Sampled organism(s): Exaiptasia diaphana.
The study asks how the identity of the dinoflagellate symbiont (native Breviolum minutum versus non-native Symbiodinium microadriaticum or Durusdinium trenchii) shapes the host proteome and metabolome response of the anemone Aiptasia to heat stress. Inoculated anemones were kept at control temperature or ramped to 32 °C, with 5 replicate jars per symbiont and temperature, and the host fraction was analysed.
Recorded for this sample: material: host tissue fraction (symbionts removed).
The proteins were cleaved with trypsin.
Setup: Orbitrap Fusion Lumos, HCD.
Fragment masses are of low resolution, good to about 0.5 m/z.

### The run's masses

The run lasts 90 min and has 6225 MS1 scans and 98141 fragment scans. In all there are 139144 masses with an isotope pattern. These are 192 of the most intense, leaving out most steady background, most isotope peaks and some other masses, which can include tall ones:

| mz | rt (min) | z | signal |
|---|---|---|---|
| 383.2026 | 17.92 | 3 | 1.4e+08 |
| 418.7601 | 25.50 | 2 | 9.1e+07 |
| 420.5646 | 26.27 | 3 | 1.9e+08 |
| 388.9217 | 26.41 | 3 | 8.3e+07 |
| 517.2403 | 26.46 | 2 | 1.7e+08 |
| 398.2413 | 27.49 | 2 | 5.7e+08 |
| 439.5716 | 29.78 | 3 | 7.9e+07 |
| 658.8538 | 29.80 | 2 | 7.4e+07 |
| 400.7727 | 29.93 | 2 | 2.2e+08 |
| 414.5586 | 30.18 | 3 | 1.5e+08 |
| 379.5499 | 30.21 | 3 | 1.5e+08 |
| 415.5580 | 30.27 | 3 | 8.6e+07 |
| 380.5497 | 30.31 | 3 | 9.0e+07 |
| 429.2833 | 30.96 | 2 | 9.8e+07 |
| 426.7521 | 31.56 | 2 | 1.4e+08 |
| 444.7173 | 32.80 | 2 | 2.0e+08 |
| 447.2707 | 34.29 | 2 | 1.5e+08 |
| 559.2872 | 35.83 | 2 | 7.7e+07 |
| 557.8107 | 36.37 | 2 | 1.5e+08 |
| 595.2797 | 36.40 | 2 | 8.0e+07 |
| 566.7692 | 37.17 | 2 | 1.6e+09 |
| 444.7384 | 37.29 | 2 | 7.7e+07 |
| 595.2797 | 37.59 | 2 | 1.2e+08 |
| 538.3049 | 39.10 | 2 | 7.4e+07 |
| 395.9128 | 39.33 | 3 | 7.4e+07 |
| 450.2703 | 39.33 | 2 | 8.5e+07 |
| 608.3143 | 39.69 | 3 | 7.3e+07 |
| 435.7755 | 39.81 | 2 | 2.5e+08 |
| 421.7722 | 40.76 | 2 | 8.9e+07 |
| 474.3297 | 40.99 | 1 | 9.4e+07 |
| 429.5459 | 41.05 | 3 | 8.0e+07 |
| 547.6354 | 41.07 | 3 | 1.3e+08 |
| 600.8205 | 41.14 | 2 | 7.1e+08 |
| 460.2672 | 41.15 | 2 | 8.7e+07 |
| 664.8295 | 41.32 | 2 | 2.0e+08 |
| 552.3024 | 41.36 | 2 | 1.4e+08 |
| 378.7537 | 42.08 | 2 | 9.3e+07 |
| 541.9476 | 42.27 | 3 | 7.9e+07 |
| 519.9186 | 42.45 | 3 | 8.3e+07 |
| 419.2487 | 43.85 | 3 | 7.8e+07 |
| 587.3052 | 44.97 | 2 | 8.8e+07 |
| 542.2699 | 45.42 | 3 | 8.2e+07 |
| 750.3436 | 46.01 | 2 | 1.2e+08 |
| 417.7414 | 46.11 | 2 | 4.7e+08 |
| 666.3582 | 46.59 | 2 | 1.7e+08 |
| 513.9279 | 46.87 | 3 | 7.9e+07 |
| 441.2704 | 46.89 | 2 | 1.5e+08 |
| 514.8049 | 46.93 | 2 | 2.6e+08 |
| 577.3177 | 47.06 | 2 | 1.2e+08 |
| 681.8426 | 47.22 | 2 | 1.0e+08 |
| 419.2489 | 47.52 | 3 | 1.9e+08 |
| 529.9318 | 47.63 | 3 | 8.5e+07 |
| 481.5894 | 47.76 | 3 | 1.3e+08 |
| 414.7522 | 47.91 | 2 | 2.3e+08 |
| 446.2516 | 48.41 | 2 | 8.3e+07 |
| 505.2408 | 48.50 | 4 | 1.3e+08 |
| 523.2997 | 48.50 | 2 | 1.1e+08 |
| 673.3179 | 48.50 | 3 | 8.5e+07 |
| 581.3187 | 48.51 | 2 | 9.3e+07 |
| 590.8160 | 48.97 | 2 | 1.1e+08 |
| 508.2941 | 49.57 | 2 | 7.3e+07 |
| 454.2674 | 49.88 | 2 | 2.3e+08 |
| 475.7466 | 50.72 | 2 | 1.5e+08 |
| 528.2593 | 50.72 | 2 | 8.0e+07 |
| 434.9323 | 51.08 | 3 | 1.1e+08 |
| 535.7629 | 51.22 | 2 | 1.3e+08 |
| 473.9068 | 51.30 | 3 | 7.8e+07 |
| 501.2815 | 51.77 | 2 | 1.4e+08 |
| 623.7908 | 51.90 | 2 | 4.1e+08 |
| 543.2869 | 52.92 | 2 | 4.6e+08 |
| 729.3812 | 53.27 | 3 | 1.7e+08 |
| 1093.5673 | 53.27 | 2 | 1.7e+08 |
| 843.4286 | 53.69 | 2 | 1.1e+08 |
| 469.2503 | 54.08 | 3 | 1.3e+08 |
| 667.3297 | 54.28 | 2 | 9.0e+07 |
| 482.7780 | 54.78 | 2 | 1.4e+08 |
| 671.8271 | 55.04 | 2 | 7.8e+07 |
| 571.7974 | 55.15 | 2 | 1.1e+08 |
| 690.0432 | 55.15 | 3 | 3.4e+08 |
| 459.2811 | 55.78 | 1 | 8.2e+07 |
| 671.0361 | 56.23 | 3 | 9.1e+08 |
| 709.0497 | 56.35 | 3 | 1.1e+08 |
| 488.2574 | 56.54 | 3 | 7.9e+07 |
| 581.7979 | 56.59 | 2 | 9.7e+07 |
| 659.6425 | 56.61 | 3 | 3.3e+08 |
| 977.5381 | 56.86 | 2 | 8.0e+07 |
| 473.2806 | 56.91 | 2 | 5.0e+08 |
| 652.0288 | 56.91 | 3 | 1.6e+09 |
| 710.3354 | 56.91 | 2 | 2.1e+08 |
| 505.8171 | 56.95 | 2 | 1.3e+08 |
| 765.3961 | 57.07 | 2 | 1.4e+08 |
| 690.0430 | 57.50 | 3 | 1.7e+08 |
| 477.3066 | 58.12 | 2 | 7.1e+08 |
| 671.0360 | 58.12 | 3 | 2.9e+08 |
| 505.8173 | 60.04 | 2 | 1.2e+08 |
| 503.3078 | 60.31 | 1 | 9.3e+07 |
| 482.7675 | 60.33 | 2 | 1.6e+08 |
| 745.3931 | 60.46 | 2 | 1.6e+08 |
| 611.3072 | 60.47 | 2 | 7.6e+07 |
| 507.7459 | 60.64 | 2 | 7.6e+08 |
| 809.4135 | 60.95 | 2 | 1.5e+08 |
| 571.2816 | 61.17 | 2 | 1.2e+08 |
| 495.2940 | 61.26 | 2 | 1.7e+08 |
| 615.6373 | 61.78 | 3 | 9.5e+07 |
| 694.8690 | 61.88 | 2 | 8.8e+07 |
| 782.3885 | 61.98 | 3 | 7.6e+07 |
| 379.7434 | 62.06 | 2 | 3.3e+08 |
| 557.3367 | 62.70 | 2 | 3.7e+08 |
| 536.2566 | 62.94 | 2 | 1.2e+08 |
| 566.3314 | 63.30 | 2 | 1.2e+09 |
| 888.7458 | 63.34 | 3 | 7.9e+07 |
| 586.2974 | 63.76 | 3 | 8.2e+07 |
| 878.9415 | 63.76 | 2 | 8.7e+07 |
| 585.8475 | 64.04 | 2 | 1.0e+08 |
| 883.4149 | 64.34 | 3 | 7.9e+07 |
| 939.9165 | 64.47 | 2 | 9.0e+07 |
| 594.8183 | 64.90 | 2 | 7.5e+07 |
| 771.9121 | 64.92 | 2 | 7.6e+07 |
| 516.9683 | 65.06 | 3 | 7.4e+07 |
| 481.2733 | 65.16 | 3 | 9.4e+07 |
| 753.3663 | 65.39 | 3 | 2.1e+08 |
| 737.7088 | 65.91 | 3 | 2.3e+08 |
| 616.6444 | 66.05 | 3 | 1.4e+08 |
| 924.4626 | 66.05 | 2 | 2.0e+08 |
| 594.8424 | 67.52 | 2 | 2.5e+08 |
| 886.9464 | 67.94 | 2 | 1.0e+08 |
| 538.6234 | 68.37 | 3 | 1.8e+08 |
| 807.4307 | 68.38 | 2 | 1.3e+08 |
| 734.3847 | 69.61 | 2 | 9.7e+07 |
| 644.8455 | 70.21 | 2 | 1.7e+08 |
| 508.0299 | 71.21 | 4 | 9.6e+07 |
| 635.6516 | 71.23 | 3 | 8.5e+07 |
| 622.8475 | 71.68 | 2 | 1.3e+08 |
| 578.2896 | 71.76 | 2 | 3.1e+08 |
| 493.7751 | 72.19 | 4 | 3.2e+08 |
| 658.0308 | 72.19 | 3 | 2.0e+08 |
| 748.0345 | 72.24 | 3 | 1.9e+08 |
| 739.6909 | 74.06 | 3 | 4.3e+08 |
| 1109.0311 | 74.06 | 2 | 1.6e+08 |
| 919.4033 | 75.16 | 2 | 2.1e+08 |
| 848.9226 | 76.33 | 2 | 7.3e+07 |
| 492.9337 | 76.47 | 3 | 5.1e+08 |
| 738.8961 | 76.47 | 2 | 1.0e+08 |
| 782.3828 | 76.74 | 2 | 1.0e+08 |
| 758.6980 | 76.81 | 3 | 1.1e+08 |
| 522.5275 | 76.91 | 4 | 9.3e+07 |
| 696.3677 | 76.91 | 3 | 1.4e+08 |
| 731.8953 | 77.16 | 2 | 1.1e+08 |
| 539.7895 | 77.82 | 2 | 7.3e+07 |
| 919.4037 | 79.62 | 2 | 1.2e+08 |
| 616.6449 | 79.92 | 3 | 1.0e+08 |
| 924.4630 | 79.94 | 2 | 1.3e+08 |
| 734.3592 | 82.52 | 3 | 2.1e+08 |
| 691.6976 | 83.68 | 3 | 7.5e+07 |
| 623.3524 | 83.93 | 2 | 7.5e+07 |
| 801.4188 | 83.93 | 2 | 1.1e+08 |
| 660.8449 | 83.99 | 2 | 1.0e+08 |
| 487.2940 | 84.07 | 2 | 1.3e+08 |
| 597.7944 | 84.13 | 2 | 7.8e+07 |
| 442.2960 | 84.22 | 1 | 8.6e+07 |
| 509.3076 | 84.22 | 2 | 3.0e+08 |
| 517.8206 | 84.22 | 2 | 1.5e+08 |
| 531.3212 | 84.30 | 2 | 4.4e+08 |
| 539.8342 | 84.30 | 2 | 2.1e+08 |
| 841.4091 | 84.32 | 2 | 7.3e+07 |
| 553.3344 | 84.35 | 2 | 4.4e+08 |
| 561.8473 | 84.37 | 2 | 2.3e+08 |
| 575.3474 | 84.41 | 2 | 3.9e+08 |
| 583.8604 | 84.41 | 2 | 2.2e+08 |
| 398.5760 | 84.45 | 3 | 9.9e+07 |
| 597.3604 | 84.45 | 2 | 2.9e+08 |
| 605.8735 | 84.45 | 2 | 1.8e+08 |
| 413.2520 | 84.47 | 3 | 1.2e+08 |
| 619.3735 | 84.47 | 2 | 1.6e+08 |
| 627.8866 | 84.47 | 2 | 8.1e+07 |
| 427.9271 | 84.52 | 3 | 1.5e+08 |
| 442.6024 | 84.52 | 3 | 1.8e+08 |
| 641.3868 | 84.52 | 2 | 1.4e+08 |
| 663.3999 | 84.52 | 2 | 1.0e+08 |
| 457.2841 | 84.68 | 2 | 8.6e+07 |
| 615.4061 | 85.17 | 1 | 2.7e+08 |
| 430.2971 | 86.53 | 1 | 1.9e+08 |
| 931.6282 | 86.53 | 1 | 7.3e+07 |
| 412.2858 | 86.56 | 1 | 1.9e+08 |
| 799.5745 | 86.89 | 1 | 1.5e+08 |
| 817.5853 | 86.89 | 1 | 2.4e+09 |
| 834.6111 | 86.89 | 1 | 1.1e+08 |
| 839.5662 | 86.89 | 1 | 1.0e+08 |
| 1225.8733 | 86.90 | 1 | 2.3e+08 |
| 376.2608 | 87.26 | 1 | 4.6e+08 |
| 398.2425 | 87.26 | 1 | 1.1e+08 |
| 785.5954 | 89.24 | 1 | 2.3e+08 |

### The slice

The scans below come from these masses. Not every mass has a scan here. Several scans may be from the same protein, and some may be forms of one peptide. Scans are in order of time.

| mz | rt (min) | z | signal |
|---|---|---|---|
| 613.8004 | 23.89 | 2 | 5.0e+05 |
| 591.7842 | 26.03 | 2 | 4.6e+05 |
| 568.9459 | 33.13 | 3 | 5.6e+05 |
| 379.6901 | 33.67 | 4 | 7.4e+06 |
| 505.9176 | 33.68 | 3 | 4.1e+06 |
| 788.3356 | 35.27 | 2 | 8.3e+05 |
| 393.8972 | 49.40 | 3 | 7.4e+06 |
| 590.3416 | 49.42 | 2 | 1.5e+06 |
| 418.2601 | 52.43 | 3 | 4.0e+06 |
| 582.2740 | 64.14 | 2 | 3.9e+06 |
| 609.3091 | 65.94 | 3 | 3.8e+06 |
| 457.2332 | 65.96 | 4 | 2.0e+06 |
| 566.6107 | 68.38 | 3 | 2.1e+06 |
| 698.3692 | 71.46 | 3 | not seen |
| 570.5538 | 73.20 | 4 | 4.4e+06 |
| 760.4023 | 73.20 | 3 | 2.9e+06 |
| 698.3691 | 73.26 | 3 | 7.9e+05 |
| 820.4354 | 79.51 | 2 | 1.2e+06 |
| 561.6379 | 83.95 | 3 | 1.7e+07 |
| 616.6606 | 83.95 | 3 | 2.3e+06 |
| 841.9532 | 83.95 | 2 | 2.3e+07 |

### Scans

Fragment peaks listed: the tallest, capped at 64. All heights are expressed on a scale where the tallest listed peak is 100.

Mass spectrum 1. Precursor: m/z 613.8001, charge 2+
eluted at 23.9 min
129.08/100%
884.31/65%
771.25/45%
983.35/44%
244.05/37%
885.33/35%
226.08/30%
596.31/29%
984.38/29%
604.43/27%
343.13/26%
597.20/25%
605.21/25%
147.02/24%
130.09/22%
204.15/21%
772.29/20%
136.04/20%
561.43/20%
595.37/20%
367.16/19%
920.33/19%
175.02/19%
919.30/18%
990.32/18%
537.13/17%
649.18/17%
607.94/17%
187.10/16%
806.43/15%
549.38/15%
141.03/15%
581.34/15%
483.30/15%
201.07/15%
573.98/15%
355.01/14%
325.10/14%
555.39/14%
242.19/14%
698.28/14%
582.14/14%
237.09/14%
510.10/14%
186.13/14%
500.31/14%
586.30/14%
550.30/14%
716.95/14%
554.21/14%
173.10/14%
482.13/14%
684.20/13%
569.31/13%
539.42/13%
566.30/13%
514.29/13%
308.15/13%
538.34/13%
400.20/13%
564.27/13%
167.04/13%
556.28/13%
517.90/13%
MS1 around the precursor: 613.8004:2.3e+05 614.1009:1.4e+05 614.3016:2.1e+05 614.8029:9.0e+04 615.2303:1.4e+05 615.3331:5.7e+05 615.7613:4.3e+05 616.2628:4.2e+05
Ranking: {"DKVLSSDDYGK": 0.99}
Fragment assignments: 129.08: y1-H2O; 136.04: immonium Y; 147.02: y1; 204.15: y2; 226.08: b2-H2O; 244.05: b2; 325.10: b3-H2O; 343.13: b3; 367.16: y3; 482.13: y4; 597.20: y5; 684.20: y6; 771.25: y7; 772.29: y7 iso1; 884.31: y8; 885.33: y8 iso1; 983.35: y9; 984.38: y9 iso1

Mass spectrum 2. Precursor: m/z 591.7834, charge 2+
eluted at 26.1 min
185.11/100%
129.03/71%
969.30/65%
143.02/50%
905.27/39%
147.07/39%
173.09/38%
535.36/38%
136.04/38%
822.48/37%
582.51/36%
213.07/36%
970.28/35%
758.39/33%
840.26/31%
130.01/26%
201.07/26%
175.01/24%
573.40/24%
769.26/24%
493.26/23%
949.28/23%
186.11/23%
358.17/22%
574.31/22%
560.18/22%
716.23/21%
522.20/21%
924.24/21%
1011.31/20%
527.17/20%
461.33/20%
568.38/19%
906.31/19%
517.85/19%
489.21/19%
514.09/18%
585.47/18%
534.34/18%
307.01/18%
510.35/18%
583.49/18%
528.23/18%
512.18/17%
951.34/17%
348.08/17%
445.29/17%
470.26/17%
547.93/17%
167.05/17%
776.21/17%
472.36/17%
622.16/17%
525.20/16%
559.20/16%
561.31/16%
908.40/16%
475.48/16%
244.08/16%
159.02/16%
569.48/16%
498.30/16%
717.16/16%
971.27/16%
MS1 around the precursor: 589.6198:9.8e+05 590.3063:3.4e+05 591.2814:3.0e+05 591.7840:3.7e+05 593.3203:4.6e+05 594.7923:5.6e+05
Ranking: {"VIEAM[+15.9949]ESVC[+57.0215]K isolated at M+1": 0.99}
Fragment assignments: 129.03: y1-H2O; 147.07: y1; 185.11: a2; 213.07: b2; 307.01: y2; 493.26: y4; 560.18: b5; 582.51: parent-H2O²⁺; 622.16: y5; 769.26: y6; 776.21: b7; 840.26: y7; 951.34: y8-H2O; 969.30: y8; 970.28: y8 iso1

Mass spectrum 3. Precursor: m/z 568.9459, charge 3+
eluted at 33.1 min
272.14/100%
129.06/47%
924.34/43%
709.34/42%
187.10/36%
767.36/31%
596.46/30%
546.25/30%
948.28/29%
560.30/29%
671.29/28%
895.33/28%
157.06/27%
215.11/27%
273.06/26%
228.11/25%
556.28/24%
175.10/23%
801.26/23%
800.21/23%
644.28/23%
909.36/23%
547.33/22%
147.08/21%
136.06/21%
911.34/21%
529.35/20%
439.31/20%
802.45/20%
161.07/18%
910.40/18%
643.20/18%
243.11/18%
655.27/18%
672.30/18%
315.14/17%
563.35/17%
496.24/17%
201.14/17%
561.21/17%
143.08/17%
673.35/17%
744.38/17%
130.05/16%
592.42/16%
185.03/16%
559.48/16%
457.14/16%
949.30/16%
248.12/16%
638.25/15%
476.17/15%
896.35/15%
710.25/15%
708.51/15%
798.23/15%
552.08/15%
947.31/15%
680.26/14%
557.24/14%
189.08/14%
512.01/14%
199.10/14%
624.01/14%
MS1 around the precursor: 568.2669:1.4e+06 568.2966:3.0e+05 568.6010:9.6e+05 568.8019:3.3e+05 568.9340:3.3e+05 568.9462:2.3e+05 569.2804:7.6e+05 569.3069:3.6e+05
Ranking: {"TSGNYATVISHNPDTK": 0.99}
Fragment assignments: 129.06: y1-H2O; 136.06: immonium Y; 147.08: y1; 161.07: a2; 189.08: b2; 228.11: b3-H2O; 248.12: y2; 556.28: y10²⁺ or y5-H2O; 798.23: y7; 911.34: y8

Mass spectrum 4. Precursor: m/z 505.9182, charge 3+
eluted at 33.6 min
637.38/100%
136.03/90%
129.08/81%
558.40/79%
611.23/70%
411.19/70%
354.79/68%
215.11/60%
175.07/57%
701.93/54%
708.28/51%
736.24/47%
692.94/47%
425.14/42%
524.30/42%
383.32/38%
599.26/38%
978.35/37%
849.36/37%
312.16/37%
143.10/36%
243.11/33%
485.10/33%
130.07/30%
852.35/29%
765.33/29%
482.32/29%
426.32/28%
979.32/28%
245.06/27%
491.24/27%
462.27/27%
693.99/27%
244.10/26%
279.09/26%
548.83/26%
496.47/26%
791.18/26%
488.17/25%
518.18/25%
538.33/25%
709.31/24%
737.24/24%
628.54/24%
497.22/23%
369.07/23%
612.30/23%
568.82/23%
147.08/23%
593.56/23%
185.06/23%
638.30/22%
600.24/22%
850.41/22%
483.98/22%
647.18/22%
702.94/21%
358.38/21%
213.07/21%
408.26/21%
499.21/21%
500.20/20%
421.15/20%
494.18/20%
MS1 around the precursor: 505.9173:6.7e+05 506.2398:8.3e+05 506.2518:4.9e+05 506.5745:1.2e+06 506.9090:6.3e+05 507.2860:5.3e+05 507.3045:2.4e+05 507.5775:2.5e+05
Ranking: {"LESAHEIHNFYR": 0.99}
Fragment assignments: 136.03: immonium Y; 175.07: y1; 215.11: a2; 243.11: b2; 425.14: y6²⁺; 485.10: y3; 538.33: b5; 558.40: y8²⁺; 599.26: y4; 637.38: y10²⁺; 701.93: y11²⁺; 736.24: y5; 737.24: y5 iso1; 849.36: y6; 850.41: y6 iso1; 978.35: y7; 979.32: y7 iso1

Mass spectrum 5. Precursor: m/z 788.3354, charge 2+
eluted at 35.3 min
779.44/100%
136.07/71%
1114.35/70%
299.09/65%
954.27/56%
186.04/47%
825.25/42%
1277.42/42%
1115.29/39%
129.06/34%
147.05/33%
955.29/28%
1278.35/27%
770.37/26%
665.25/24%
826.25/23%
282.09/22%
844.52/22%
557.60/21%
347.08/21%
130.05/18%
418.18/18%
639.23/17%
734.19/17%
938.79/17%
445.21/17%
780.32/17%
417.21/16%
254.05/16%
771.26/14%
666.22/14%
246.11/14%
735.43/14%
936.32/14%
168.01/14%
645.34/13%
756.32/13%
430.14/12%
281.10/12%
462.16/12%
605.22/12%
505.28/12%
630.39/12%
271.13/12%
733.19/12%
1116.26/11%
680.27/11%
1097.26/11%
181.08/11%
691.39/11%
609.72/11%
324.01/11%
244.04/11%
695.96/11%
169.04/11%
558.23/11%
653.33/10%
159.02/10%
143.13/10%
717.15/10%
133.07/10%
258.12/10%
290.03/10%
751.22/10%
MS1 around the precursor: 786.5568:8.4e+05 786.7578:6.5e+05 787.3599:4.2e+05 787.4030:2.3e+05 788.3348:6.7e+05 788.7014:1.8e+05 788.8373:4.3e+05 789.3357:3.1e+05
Ranking: {"QGIYC[+57.0215]EC[+57.0215]C[+57.0215]SATVK": 0.99}
Fragment assignments: 129.06: y1-H2O; 136.07: immonium Y; 147.05: y1; 168.01: b2-H2O; 186.04: b2; 246.11: y2; 271.13: a3; 281.10: b3-H2O; 282.09: b3-NH3; 299.09: b3; 347.08: y3; 418.18: y4; 445.21: b4-NH3; 462.16: b4; 505.28: y5; 557.60: y9²⁺; 605.22: b5-NH3; 639.23: y10²⁺; 665.25: y6; 695.96: y11²⁺; 733.19: b6-H2O; 734.19: b6-NH3; 751.22: b6; 779.44: parent-H2O²⁺; 825.25: y7; 826.25: y7 iso1; 936.32: y8-H2O; 954.27: y8; 955.29: y8 iso1; 1114.35: y9; 1115.29: y9 iso1; 1277.42: y10; 1278.35: y10 iso1

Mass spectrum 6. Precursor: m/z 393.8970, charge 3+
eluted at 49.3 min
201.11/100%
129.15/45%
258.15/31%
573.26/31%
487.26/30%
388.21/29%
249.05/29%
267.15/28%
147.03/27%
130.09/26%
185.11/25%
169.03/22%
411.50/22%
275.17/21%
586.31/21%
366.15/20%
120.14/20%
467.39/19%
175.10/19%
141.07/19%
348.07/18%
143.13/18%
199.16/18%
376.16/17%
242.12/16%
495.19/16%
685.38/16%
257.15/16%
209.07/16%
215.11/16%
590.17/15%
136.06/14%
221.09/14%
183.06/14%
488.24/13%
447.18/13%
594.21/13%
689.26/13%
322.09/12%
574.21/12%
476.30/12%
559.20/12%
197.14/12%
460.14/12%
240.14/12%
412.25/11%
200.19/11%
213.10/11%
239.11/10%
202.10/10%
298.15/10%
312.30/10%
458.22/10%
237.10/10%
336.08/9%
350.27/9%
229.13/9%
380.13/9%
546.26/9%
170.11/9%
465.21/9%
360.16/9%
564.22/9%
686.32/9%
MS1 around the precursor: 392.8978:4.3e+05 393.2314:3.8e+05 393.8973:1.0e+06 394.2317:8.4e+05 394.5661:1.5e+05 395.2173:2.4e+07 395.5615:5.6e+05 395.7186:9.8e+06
Ranking: {"DLEHVVVLQK": 0.99}
Fragment assignments: 147.03: y1; 201.11: a2; 229.13: b2; 257.15: y2-H2O; 275.17: y2; 388.21: y3; 476.30: y8²⁺; 487.26: y4; 488.24: y4 iso1; 495.19: b4; 586.31: y5; 594.21: b5; 685.38: y6; 686.32: y6 iso1

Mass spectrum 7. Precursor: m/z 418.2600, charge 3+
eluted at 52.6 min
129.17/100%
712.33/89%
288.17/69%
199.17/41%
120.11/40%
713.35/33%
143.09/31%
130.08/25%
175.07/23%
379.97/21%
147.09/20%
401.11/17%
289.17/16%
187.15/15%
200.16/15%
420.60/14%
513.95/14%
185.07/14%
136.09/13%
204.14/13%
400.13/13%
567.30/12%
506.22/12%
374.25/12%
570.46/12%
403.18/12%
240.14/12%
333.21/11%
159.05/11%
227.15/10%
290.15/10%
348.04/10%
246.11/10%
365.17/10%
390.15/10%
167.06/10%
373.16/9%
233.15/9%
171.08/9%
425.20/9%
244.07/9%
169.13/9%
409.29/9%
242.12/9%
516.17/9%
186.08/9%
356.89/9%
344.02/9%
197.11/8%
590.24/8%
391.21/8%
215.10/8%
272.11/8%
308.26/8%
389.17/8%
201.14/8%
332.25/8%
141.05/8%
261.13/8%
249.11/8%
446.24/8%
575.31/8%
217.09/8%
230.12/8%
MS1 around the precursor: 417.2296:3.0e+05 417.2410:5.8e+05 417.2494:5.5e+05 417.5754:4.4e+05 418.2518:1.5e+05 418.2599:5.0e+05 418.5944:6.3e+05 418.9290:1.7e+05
Ranking: {"LLGEKPVLDIR": 0.99}
Fragment assignments: 175.07: y1; 199.17: a2; 227.15: b2; 288.17: y2; 308.26: y5²⁺; 356.89: y6²⁺; 403.18: y3; 513.95: y9²⁺; 516.17: y4; 570.46: y10²⁺; 712.33: y6; 713.35: y6 iso1

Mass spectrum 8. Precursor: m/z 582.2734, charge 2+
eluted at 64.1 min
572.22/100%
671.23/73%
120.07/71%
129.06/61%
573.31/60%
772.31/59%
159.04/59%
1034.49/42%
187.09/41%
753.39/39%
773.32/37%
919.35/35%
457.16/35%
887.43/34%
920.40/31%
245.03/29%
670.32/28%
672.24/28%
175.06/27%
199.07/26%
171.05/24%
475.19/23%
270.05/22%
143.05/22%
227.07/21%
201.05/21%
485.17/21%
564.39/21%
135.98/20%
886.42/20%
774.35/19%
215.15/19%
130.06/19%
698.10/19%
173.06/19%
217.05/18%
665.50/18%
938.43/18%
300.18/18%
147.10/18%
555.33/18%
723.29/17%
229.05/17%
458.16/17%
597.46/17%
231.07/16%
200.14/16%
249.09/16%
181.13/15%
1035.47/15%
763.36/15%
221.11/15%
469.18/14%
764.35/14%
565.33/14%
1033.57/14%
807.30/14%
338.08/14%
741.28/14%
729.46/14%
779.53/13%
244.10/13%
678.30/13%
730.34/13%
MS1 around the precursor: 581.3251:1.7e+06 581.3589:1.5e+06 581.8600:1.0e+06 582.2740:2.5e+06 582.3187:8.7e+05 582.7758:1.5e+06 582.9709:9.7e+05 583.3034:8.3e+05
Ranking: {"EDFTVSFYR": 0.99}
Fragment assignments: 120.07: immonium F; 135.98: immonium Y; 175.06: y1; 217.05: a2; 227.07: b2-H2O; 245.03: b2; 338.08: y2; 475.19: b4-H2O; 485.17: y3; 572.22: y4; 671.23: y5; 672.24: y5 iso1; 772.31: y6; 773.32: y6 iso1; 919.35: y7; 1034.49: y8; 1035.47: y8 iso1

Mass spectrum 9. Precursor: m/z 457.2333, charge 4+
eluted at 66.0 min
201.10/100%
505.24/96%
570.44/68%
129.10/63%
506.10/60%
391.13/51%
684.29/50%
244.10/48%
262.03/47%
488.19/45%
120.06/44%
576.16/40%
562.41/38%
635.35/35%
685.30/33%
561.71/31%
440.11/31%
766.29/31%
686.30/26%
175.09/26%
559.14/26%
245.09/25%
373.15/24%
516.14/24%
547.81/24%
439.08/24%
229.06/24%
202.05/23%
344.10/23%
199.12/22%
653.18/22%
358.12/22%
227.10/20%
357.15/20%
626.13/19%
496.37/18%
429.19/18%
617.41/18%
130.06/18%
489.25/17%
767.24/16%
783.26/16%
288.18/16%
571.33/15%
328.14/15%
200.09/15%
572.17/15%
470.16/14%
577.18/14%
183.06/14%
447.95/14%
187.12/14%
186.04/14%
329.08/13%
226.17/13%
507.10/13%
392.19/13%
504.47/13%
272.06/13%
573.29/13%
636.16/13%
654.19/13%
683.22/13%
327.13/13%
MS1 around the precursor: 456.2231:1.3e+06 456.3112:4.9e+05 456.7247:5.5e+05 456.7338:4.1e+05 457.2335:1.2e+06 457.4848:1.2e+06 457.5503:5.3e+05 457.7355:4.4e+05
Ranking: {"KFDDFLKDLQANESR": 0.99}
Fragment assignments: 120.06: immonium F; 175.09: y1; 262.03: y2; 327.13: b5²⁺; 373.15: b3-H2O or y3-H2O; 391.13: y3 or b3; 447.95: b7²⁺; 488.19: b4-H2O; 489.25: b4-H2O iso1; 496.37: b8-H2O²⁺; 505.24: y4 or b8²⁺; 559.14: y5-NH3; 561.71: b9²⁺; 576.16: y5; 577.18: y5 iso1; 653.18: b5; 766.29: b6; 767.24: b6 iso1

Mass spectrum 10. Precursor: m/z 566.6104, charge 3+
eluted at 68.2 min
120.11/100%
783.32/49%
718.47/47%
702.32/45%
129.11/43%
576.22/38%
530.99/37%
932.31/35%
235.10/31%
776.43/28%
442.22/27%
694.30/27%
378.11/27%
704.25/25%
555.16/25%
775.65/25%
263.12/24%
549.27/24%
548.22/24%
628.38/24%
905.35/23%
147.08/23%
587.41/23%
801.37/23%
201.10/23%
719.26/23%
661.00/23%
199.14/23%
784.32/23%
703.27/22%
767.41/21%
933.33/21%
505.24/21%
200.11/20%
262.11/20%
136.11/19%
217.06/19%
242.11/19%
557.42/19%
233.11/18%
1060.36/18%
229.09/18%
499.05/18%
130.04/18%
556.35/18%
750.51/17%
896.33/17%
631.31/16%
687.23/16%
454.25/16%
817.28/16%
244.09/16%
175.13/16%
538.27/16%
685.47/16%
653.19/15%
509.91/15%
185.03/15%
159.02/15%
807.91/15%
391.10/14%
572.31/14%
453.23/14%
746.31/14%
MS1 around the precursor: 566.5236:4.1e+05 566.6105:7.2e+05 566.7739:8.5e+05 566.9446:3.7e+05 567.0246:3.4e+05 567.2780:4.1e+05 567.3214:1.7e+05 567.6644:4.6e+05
Relative to scan 9, the neutral mass is about 128.09 Da lighter. Recurring here: that scan's y1, y2 and y5.
Ranking: {"FDDFLKDLQANESR": 0.99}
Fragment assignments: 120.11: immonium F; 175.13: y1; 235.10: a2; 244.09: y2-H2O; 262.11: y2; 263.12: b2; 378.11: b3; 391.10: y3; 505.24: y4; 530.99: y9²⁺; 576.22: y5; 587.41: y10²⁺; 661.00: y11²⁺; 687.23: y6-NH3; 704.25: y6; 718.47: y12²⁺; 817.28: y7; 932.31: y8; 933.33: y8 iso1

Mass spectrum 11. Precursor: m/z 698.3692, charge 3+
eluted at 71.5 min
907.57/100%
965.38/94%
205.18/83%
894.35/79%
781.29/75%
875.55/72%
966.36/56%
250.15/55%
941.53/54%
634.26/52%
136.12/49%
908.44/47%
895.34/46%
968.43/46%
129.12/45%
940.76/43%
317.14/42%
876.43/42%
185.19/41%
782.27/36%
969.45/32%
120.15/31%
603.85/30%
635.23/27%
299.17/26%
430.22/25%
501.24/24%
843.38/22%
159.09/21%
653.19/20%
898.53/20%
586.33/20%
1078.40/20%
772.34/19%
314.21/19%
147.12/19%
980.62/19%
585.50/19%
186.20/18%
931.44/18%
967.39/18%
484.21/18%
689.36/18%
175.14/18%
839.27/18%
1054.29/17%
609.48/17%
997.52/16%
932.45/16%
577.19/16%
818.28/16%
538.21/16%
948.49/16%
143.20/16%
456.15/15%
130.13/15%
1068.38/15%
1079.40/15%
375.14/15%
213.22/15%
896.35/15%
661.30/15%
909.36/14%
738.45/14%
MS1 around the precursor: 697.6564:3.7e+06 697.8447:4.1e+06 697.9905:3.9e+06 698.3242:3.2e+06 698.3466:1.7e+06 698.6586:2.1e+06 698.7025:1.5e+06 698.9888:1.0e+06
Ranking: {"VLSSDDYGKD[+57.0215]LASVNALLR": 0.20, "VLSSDD[+57.0215]YGKDLASVNALLR": 0.10, "VLSSD[+57.0215]DYGKDLASVNALLR": 0.05, "none of these": 0.65}
The peaks do not settle the modification site.
Fragment assignments under the best match: 136.12: immonium Y; 175.14: y1; 185.19: a2; 213.22: b2; 484.21: b5-H2O; 586.33: y5; 661.30: b12²⁺; 772.34: y7; 843.38: y8; 940.76: y17²⁺; 965.38: b9; 966.36: b9 iso1; 997.52: y18²⁺

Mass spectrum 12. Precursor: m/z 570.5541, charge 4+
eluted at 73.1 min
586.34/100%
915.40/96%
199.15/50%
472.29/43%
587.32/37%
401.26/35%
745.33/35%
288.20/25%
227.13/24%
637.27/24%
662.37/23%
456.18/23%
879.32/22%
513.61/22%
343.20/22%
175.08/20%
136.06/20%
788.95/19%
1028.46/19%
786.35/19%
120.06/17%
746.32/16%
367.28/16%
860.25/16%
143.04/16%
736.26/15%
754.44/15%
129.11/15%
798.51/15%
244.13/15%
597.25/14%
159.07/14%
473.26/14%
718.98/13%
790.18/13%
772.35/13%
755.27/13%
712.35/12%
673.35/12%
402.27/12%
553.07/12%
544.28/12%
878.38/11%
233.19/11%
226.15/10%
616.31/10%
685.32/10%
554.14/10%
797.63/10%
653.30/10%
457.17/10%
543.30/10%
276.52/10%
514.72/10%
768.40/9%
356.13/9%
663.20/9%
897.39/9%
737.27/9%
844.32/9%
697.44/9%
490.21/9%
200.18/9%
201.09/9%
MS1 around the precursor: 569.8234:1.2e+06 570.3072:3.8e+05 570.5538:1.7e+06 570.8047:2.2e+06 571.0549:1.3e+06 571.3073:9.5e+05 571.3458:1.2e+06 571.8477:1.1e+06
Ranking: {"DKVLSSDDYGKDLASVNALLR": 0.99}
Fragment assignments: 136.06: immonium Y; 175.08: y1; 244.13: b2; 288.20: y2; 343.20: b3; 401.26: y3; 402.27: y3 iso1; 456.18: b4; 472.29: y4; 473.26: y4 iso1; 543.30: b5; 586.34: y5; 587.32: y5 iso1; 653.30: b12-H2O²⁺; 662.37: b12²⁺; 685.32: y6; 718.98: b13²⁺; 745.33: b7; 746.32: b7 iso1; 754.44: b14²⁺ or y7-H2O; 768.40: y14²⁺; 772.35: y7; 788.95: b15-H2O²⁺

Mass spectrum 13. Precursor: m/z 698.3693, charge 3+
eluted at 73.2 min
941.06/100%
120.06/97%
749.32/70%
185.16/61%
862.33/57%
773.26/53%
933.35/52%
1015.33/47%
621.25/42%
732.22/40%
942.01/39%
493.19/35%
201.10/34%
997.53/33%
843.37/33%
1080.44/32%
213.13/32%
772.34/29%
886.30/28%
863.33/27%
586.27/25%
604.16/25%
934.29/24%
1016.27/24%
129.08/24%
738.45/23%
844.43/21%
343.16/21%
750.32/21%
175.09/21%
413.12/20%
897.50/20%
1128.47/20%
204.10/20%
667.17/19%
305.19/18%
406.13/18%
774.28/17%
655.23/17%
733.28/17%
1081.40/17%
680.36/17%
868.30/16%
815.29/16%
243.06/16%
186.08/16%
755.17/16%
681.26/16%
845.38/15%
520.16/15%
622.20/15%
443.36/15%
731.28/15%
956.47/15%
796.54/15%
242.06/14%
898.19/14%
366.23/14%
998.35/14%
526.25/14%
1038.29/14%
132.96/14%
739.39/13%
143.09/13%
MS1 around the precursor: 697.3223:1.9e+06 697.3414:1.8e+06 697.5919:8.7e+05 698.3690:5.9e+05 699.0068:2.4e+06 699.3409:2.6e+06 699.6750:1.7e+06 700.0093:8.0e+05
Against scan 12, this peptide measures about 186.10 Da lighter. Recurring here: scan 12's y1, y5 and y7.
Ranking: {"VLSSDDYGKD[+57.0215]LASVNALLR": 0.60, "VLSSDD[+57.0215]YGKDLASVNALLR": 0.10, "none of these": 0.30}
The peaks do not settle the modification site.
Fragment assignments under the best match: 175.09: y1; 185.16: a2; 201.10: y3²⁺; 213.13: b2; 343.16: y6²⁺; 493.19: y13³⁺; 586.27: y5; 772.34: y7; 796.54: y14²⁺; 843.37: y8; 844.43: y8 iso1; 897.50: y16²⁺; 941.06: y17²⁺; 956.47: y9; 997.53: y18²⁺; 1128.47: y10

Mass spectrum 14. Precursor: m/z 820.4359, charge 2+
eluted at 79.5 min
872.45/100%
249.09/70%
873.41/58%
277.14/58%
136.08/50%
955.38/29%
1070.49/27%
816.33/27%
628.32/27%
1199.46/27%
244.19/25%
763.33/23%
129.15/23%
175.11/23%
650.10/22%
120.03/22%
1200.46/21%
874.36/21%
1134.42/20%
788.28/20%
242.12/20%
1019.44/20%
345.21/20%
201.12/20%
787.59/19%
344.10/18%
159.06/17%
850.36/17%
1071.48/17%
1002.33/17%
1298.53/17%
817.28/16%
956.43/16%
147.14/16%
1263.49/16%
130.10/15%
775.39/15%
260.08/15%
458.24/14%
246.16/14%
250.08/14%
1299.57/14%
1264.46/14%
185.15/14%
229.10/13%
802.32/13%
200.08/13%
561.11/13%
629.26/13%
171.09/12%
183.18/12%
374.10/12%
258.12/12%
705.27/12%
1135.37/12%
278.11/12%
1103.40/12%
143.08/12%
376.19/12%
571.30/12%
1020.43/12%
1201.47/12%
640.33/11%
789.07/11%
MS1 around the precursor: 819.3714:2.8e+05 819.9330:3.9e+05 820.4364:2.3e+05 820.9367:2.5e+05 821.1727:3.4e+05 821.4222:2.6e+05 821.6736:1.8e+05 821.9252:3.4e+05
Ranking: {"YIVEDM[+15.9949]PFGLIVAR isolated at M+1": 0.99}
Fragment assignments: 120.03: immonium F; 175.11: y1; 229.10: y2-NH3; 246.16: y2; 249.09: a2; 277.14: b2; 345.21: y3; 376.19: b3; 458.24: y4; 571.30: y5; 628.32: y6; 629.26: y6 iso1; 775.39: y7; 872.45: y8; 873.41: y8 iso1; 1019.44: y9; 1020.43: y9 iso1; 1134.42: y10; 1135.37: y10 iso1; 1263.49: y11; 1264.46: y11 iso1

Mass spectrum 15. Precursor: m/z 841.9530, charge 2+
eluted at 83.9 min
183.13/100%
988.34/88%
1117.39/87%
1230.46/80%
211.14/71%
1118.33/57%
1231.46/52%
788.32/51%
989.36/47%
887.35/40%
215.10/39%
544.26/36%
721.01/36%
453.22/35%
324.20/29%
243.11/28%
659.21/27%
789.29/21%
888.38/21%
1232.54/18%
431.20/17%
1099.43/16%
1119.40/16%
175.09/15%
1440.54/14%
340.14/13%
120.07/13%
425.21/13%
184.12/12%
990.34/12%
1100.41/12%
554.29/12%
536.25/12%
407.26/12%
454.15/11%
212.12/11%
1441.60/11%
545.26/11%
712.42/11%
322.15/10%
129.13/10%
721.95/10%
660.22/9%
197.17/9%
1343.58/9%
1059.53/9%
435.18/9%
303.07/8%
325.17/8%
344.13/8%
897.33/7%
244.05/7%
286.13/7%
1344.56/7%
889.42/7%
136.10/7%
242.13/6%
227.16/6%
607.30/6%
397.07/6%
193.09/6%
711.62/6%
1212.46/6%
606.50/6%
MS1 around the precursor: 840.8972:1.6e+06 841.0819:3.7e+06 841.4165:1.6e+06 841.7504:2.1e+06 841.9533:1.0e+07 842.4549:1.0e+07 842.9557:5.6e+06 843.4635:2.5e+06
Ranking: {"EIPILETVEDIQQR": 0.99}
Fragment assignments: 175.09: y1; 215.10: a2; 243.11: b2; 286.13: y2-NH3; 303.07: y2; 322.15: b3-H2O; 340.14: b3; 425.21: a4; 431.20: y3; 435.18: b4-H2O; 453.22: b4; 454.15: b4 iso1; 544.26: y4; 545.26: y4 iso1; 659.21: y5; 660.22: y5 iso1; 721.01: y12²⁺; 788.32: y6; 789.29: y6 iso1; 887.35: y7; 888.38: y7 iso1; 988.34: y8; 989.36: y8 iso1; 1099.43: y9-H2O; 1100.41: y9-H2O iso1; 1117.39: y9; 1118.33: y9 iso1; 1212.46: y10-H2O; 1230.46: y10; 1231.46: y10 iso1; 1343.58: y11; 1344.56: y11 iso1; 1440.54: y12; 1441.60: y12 iso1

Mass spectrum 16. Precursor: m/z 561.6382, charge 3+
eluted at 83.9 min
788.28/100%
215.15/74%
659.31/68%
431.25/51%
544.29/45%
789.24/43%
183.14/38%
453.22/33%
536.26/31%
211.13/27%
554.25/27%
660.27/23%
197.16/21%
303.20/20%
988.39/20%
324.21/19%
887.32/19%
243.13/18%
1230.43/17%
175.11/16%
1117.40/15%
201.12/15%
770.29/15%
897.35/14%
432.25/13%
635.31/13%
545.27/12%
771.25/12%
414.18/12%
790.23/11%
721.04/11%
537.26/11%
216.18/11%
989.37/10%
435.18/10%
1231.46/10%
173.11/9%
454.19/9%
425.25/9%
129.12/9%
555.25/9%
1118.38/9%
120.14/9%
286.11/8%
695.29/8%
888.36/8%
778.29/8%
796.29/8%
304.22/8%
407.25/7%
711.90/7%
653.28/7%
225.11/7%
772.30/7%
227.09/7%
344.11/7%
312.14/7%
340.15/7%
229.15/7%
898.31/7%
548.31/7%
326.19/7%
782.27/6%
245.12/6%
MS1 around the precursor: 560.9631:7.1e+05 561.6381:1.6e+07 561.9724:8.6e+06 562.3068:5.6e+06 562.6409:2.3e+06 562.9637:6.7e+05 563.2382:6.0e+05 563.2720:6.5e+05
The same neutral mass as scan 15, at another charge and at about the same time. Shared peaks include scan 15's y4, y5, y6, y7, y8, y9, y10 and y12²⁺.
Ranking: {"EIPILETVEDIQQR": 0.99}
Fragment assignments: 175.11: y1; 215.15: a2; 225.11: b2-H2O; 227.09: b4²⁺; 243.13: b2; 286.11: y2-NH3; 303.20: y2; 312.14: a3; 340.15: b3; 414.18: y3-NH3; 425.25: a4; 431.25: y3; 432.25: y3 iso1; 435.18: b4-H2O or y7-H2O²⁺; 453.22: b4; 454.19: b4 iso1; 544.29: y4; 545.27: y4 iso1; 548.31: b5-H2O; 659.31: y5; 660.27: y5 iso1; 695.29: b6; 711.90: y12-H2O²⁺; 721.04: y12²⁺; 770.29: y6-H2O; 778.29: b7-H2O; 788.28: y6; 789.24: y6 iso1; 796.29: b7; 887.32: y7; 888.36: y7 iso1; 988.39: y8; 989.37: y8 iso1; 1117.40: y9; 1118.38: y9 iso1; 1230.43: y10; 1231.46: y10 iso1

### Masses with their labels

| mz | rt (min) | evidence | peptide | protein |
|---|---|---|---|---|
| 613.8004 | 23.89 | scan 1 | DKVLSSDDYGK | Spectrin alpha chain (A0A913XIN2) |
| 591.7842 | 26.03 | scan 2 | VIEAM[+15.9949]ESVC[+57.0215]K isolated at M+1 | Saposin B-type domain-containing protein (A0A913X8A1) |
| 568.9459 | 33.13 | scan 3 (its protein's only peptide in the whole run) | TSGNYATVISHNPDTK | Large ribosomal subunit protein uL2 (A0A913X1K5) (rests on one peptide) |
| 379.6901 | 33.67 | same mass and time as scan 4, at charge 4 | LESAHEIHNFYR | Spectrin alpha chain (A0A913XIN2) |
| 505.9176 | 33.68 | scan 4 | LESAHEIHNFYR | Spectrin alpha chain (A0A913XIN2) |
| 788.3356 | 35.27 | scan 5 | QGIYC[+57.0215]EC[+57.0215]C[+57.0215]SATVK | Saposin B-type domain-containing protein (A0A913X8A1) |
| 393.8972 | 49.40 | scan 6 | DLEHVVVLQK | Spectrin alpha chain (A0A913XIN2) |
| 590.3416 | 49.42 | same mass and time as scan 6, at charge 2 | DLEHVVVLQK | Spectrin alpha chain (A0A913XIN2) |
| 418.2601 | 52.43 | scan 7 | LLGEKPVLDIR | Opine dehydrogenase domain-containing protein (A0A913Y7G6) |
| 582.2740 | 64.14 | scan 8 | EDFTVSFYR | Opine dehydrogenase domain-containing protein (A0A913Y7G6) |
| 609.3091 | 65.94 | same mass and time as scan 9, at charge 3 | KFDDFLKDLQANESR | Spectrin alpha chain (A0A913XIN2) |
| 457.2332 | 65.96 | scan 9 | KFDDFLKDLQANESR | Spectrin alpha chain (A0A913XIN2) |
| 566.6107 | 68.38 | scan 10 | FDDFLKDLQANESR | Spectrin alpha chain (A0A913XIN2) |
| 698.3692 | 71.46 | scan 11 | VLSSDDYGKD[+57.0215]LASVNALLR (only a guess) | Spectrin alpha chain (A0A913XIN2), if the peptide is right |
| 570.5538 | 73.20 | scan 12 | DKVLSSDDYGKDLASVNALLR | Spectrin alpha chain (A0A913XIN2) |
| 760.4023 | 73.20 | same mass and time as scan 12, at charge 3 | DKVLSSDDYGKDLASVNALLR | Spectrin alpha chain (A0A913XIN2) |
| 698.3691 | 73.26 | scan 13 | VLSSDDYGKD[+57.0215]LASVNALLR (uncertain) | Spectrin alpha chain (A0A913XIN2), if the peptide is right |
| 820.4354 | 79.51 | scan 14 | YIVEDM[+15.9949]PFGLIVAR isolated at M+1 | Opine dehydrogenase domain-containing protein (A0A913Y7G6) |
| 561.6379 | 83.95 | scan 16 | EIPILETVEDIQQR | Spectrin alpha chain (A0A913XIN2) |
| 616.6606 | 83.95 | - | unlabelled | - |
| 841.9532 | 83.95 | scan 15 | EIPILETVEDIQQR | Spectrin alpha chain (A0A913XIN2) |

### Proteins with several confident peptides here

- Scans 1, 4, 6, 9, 10, 12, 15 and 16: 7 peptides of Spectrin alpha chain (A0A913XIN2). These scans cover residues 9-22, 184-208, 255-266 and 279-299 of its 2413 residues. Scans 11 and 13 may belong here too.
- Scans 2 and 5: 2 peptides of Saposin B-type domain-containing protein (A0A913X8A1). These scans cover residues 32-44 and 62-71 of its 243 residues.
- Scans 7, 8 and 14: 3 peptides of Opine dehydrogenase domain-containing protein (A0A913Y7G6). These scans cover residues 52-60, 191-201 and 330-343 of its 400 residues.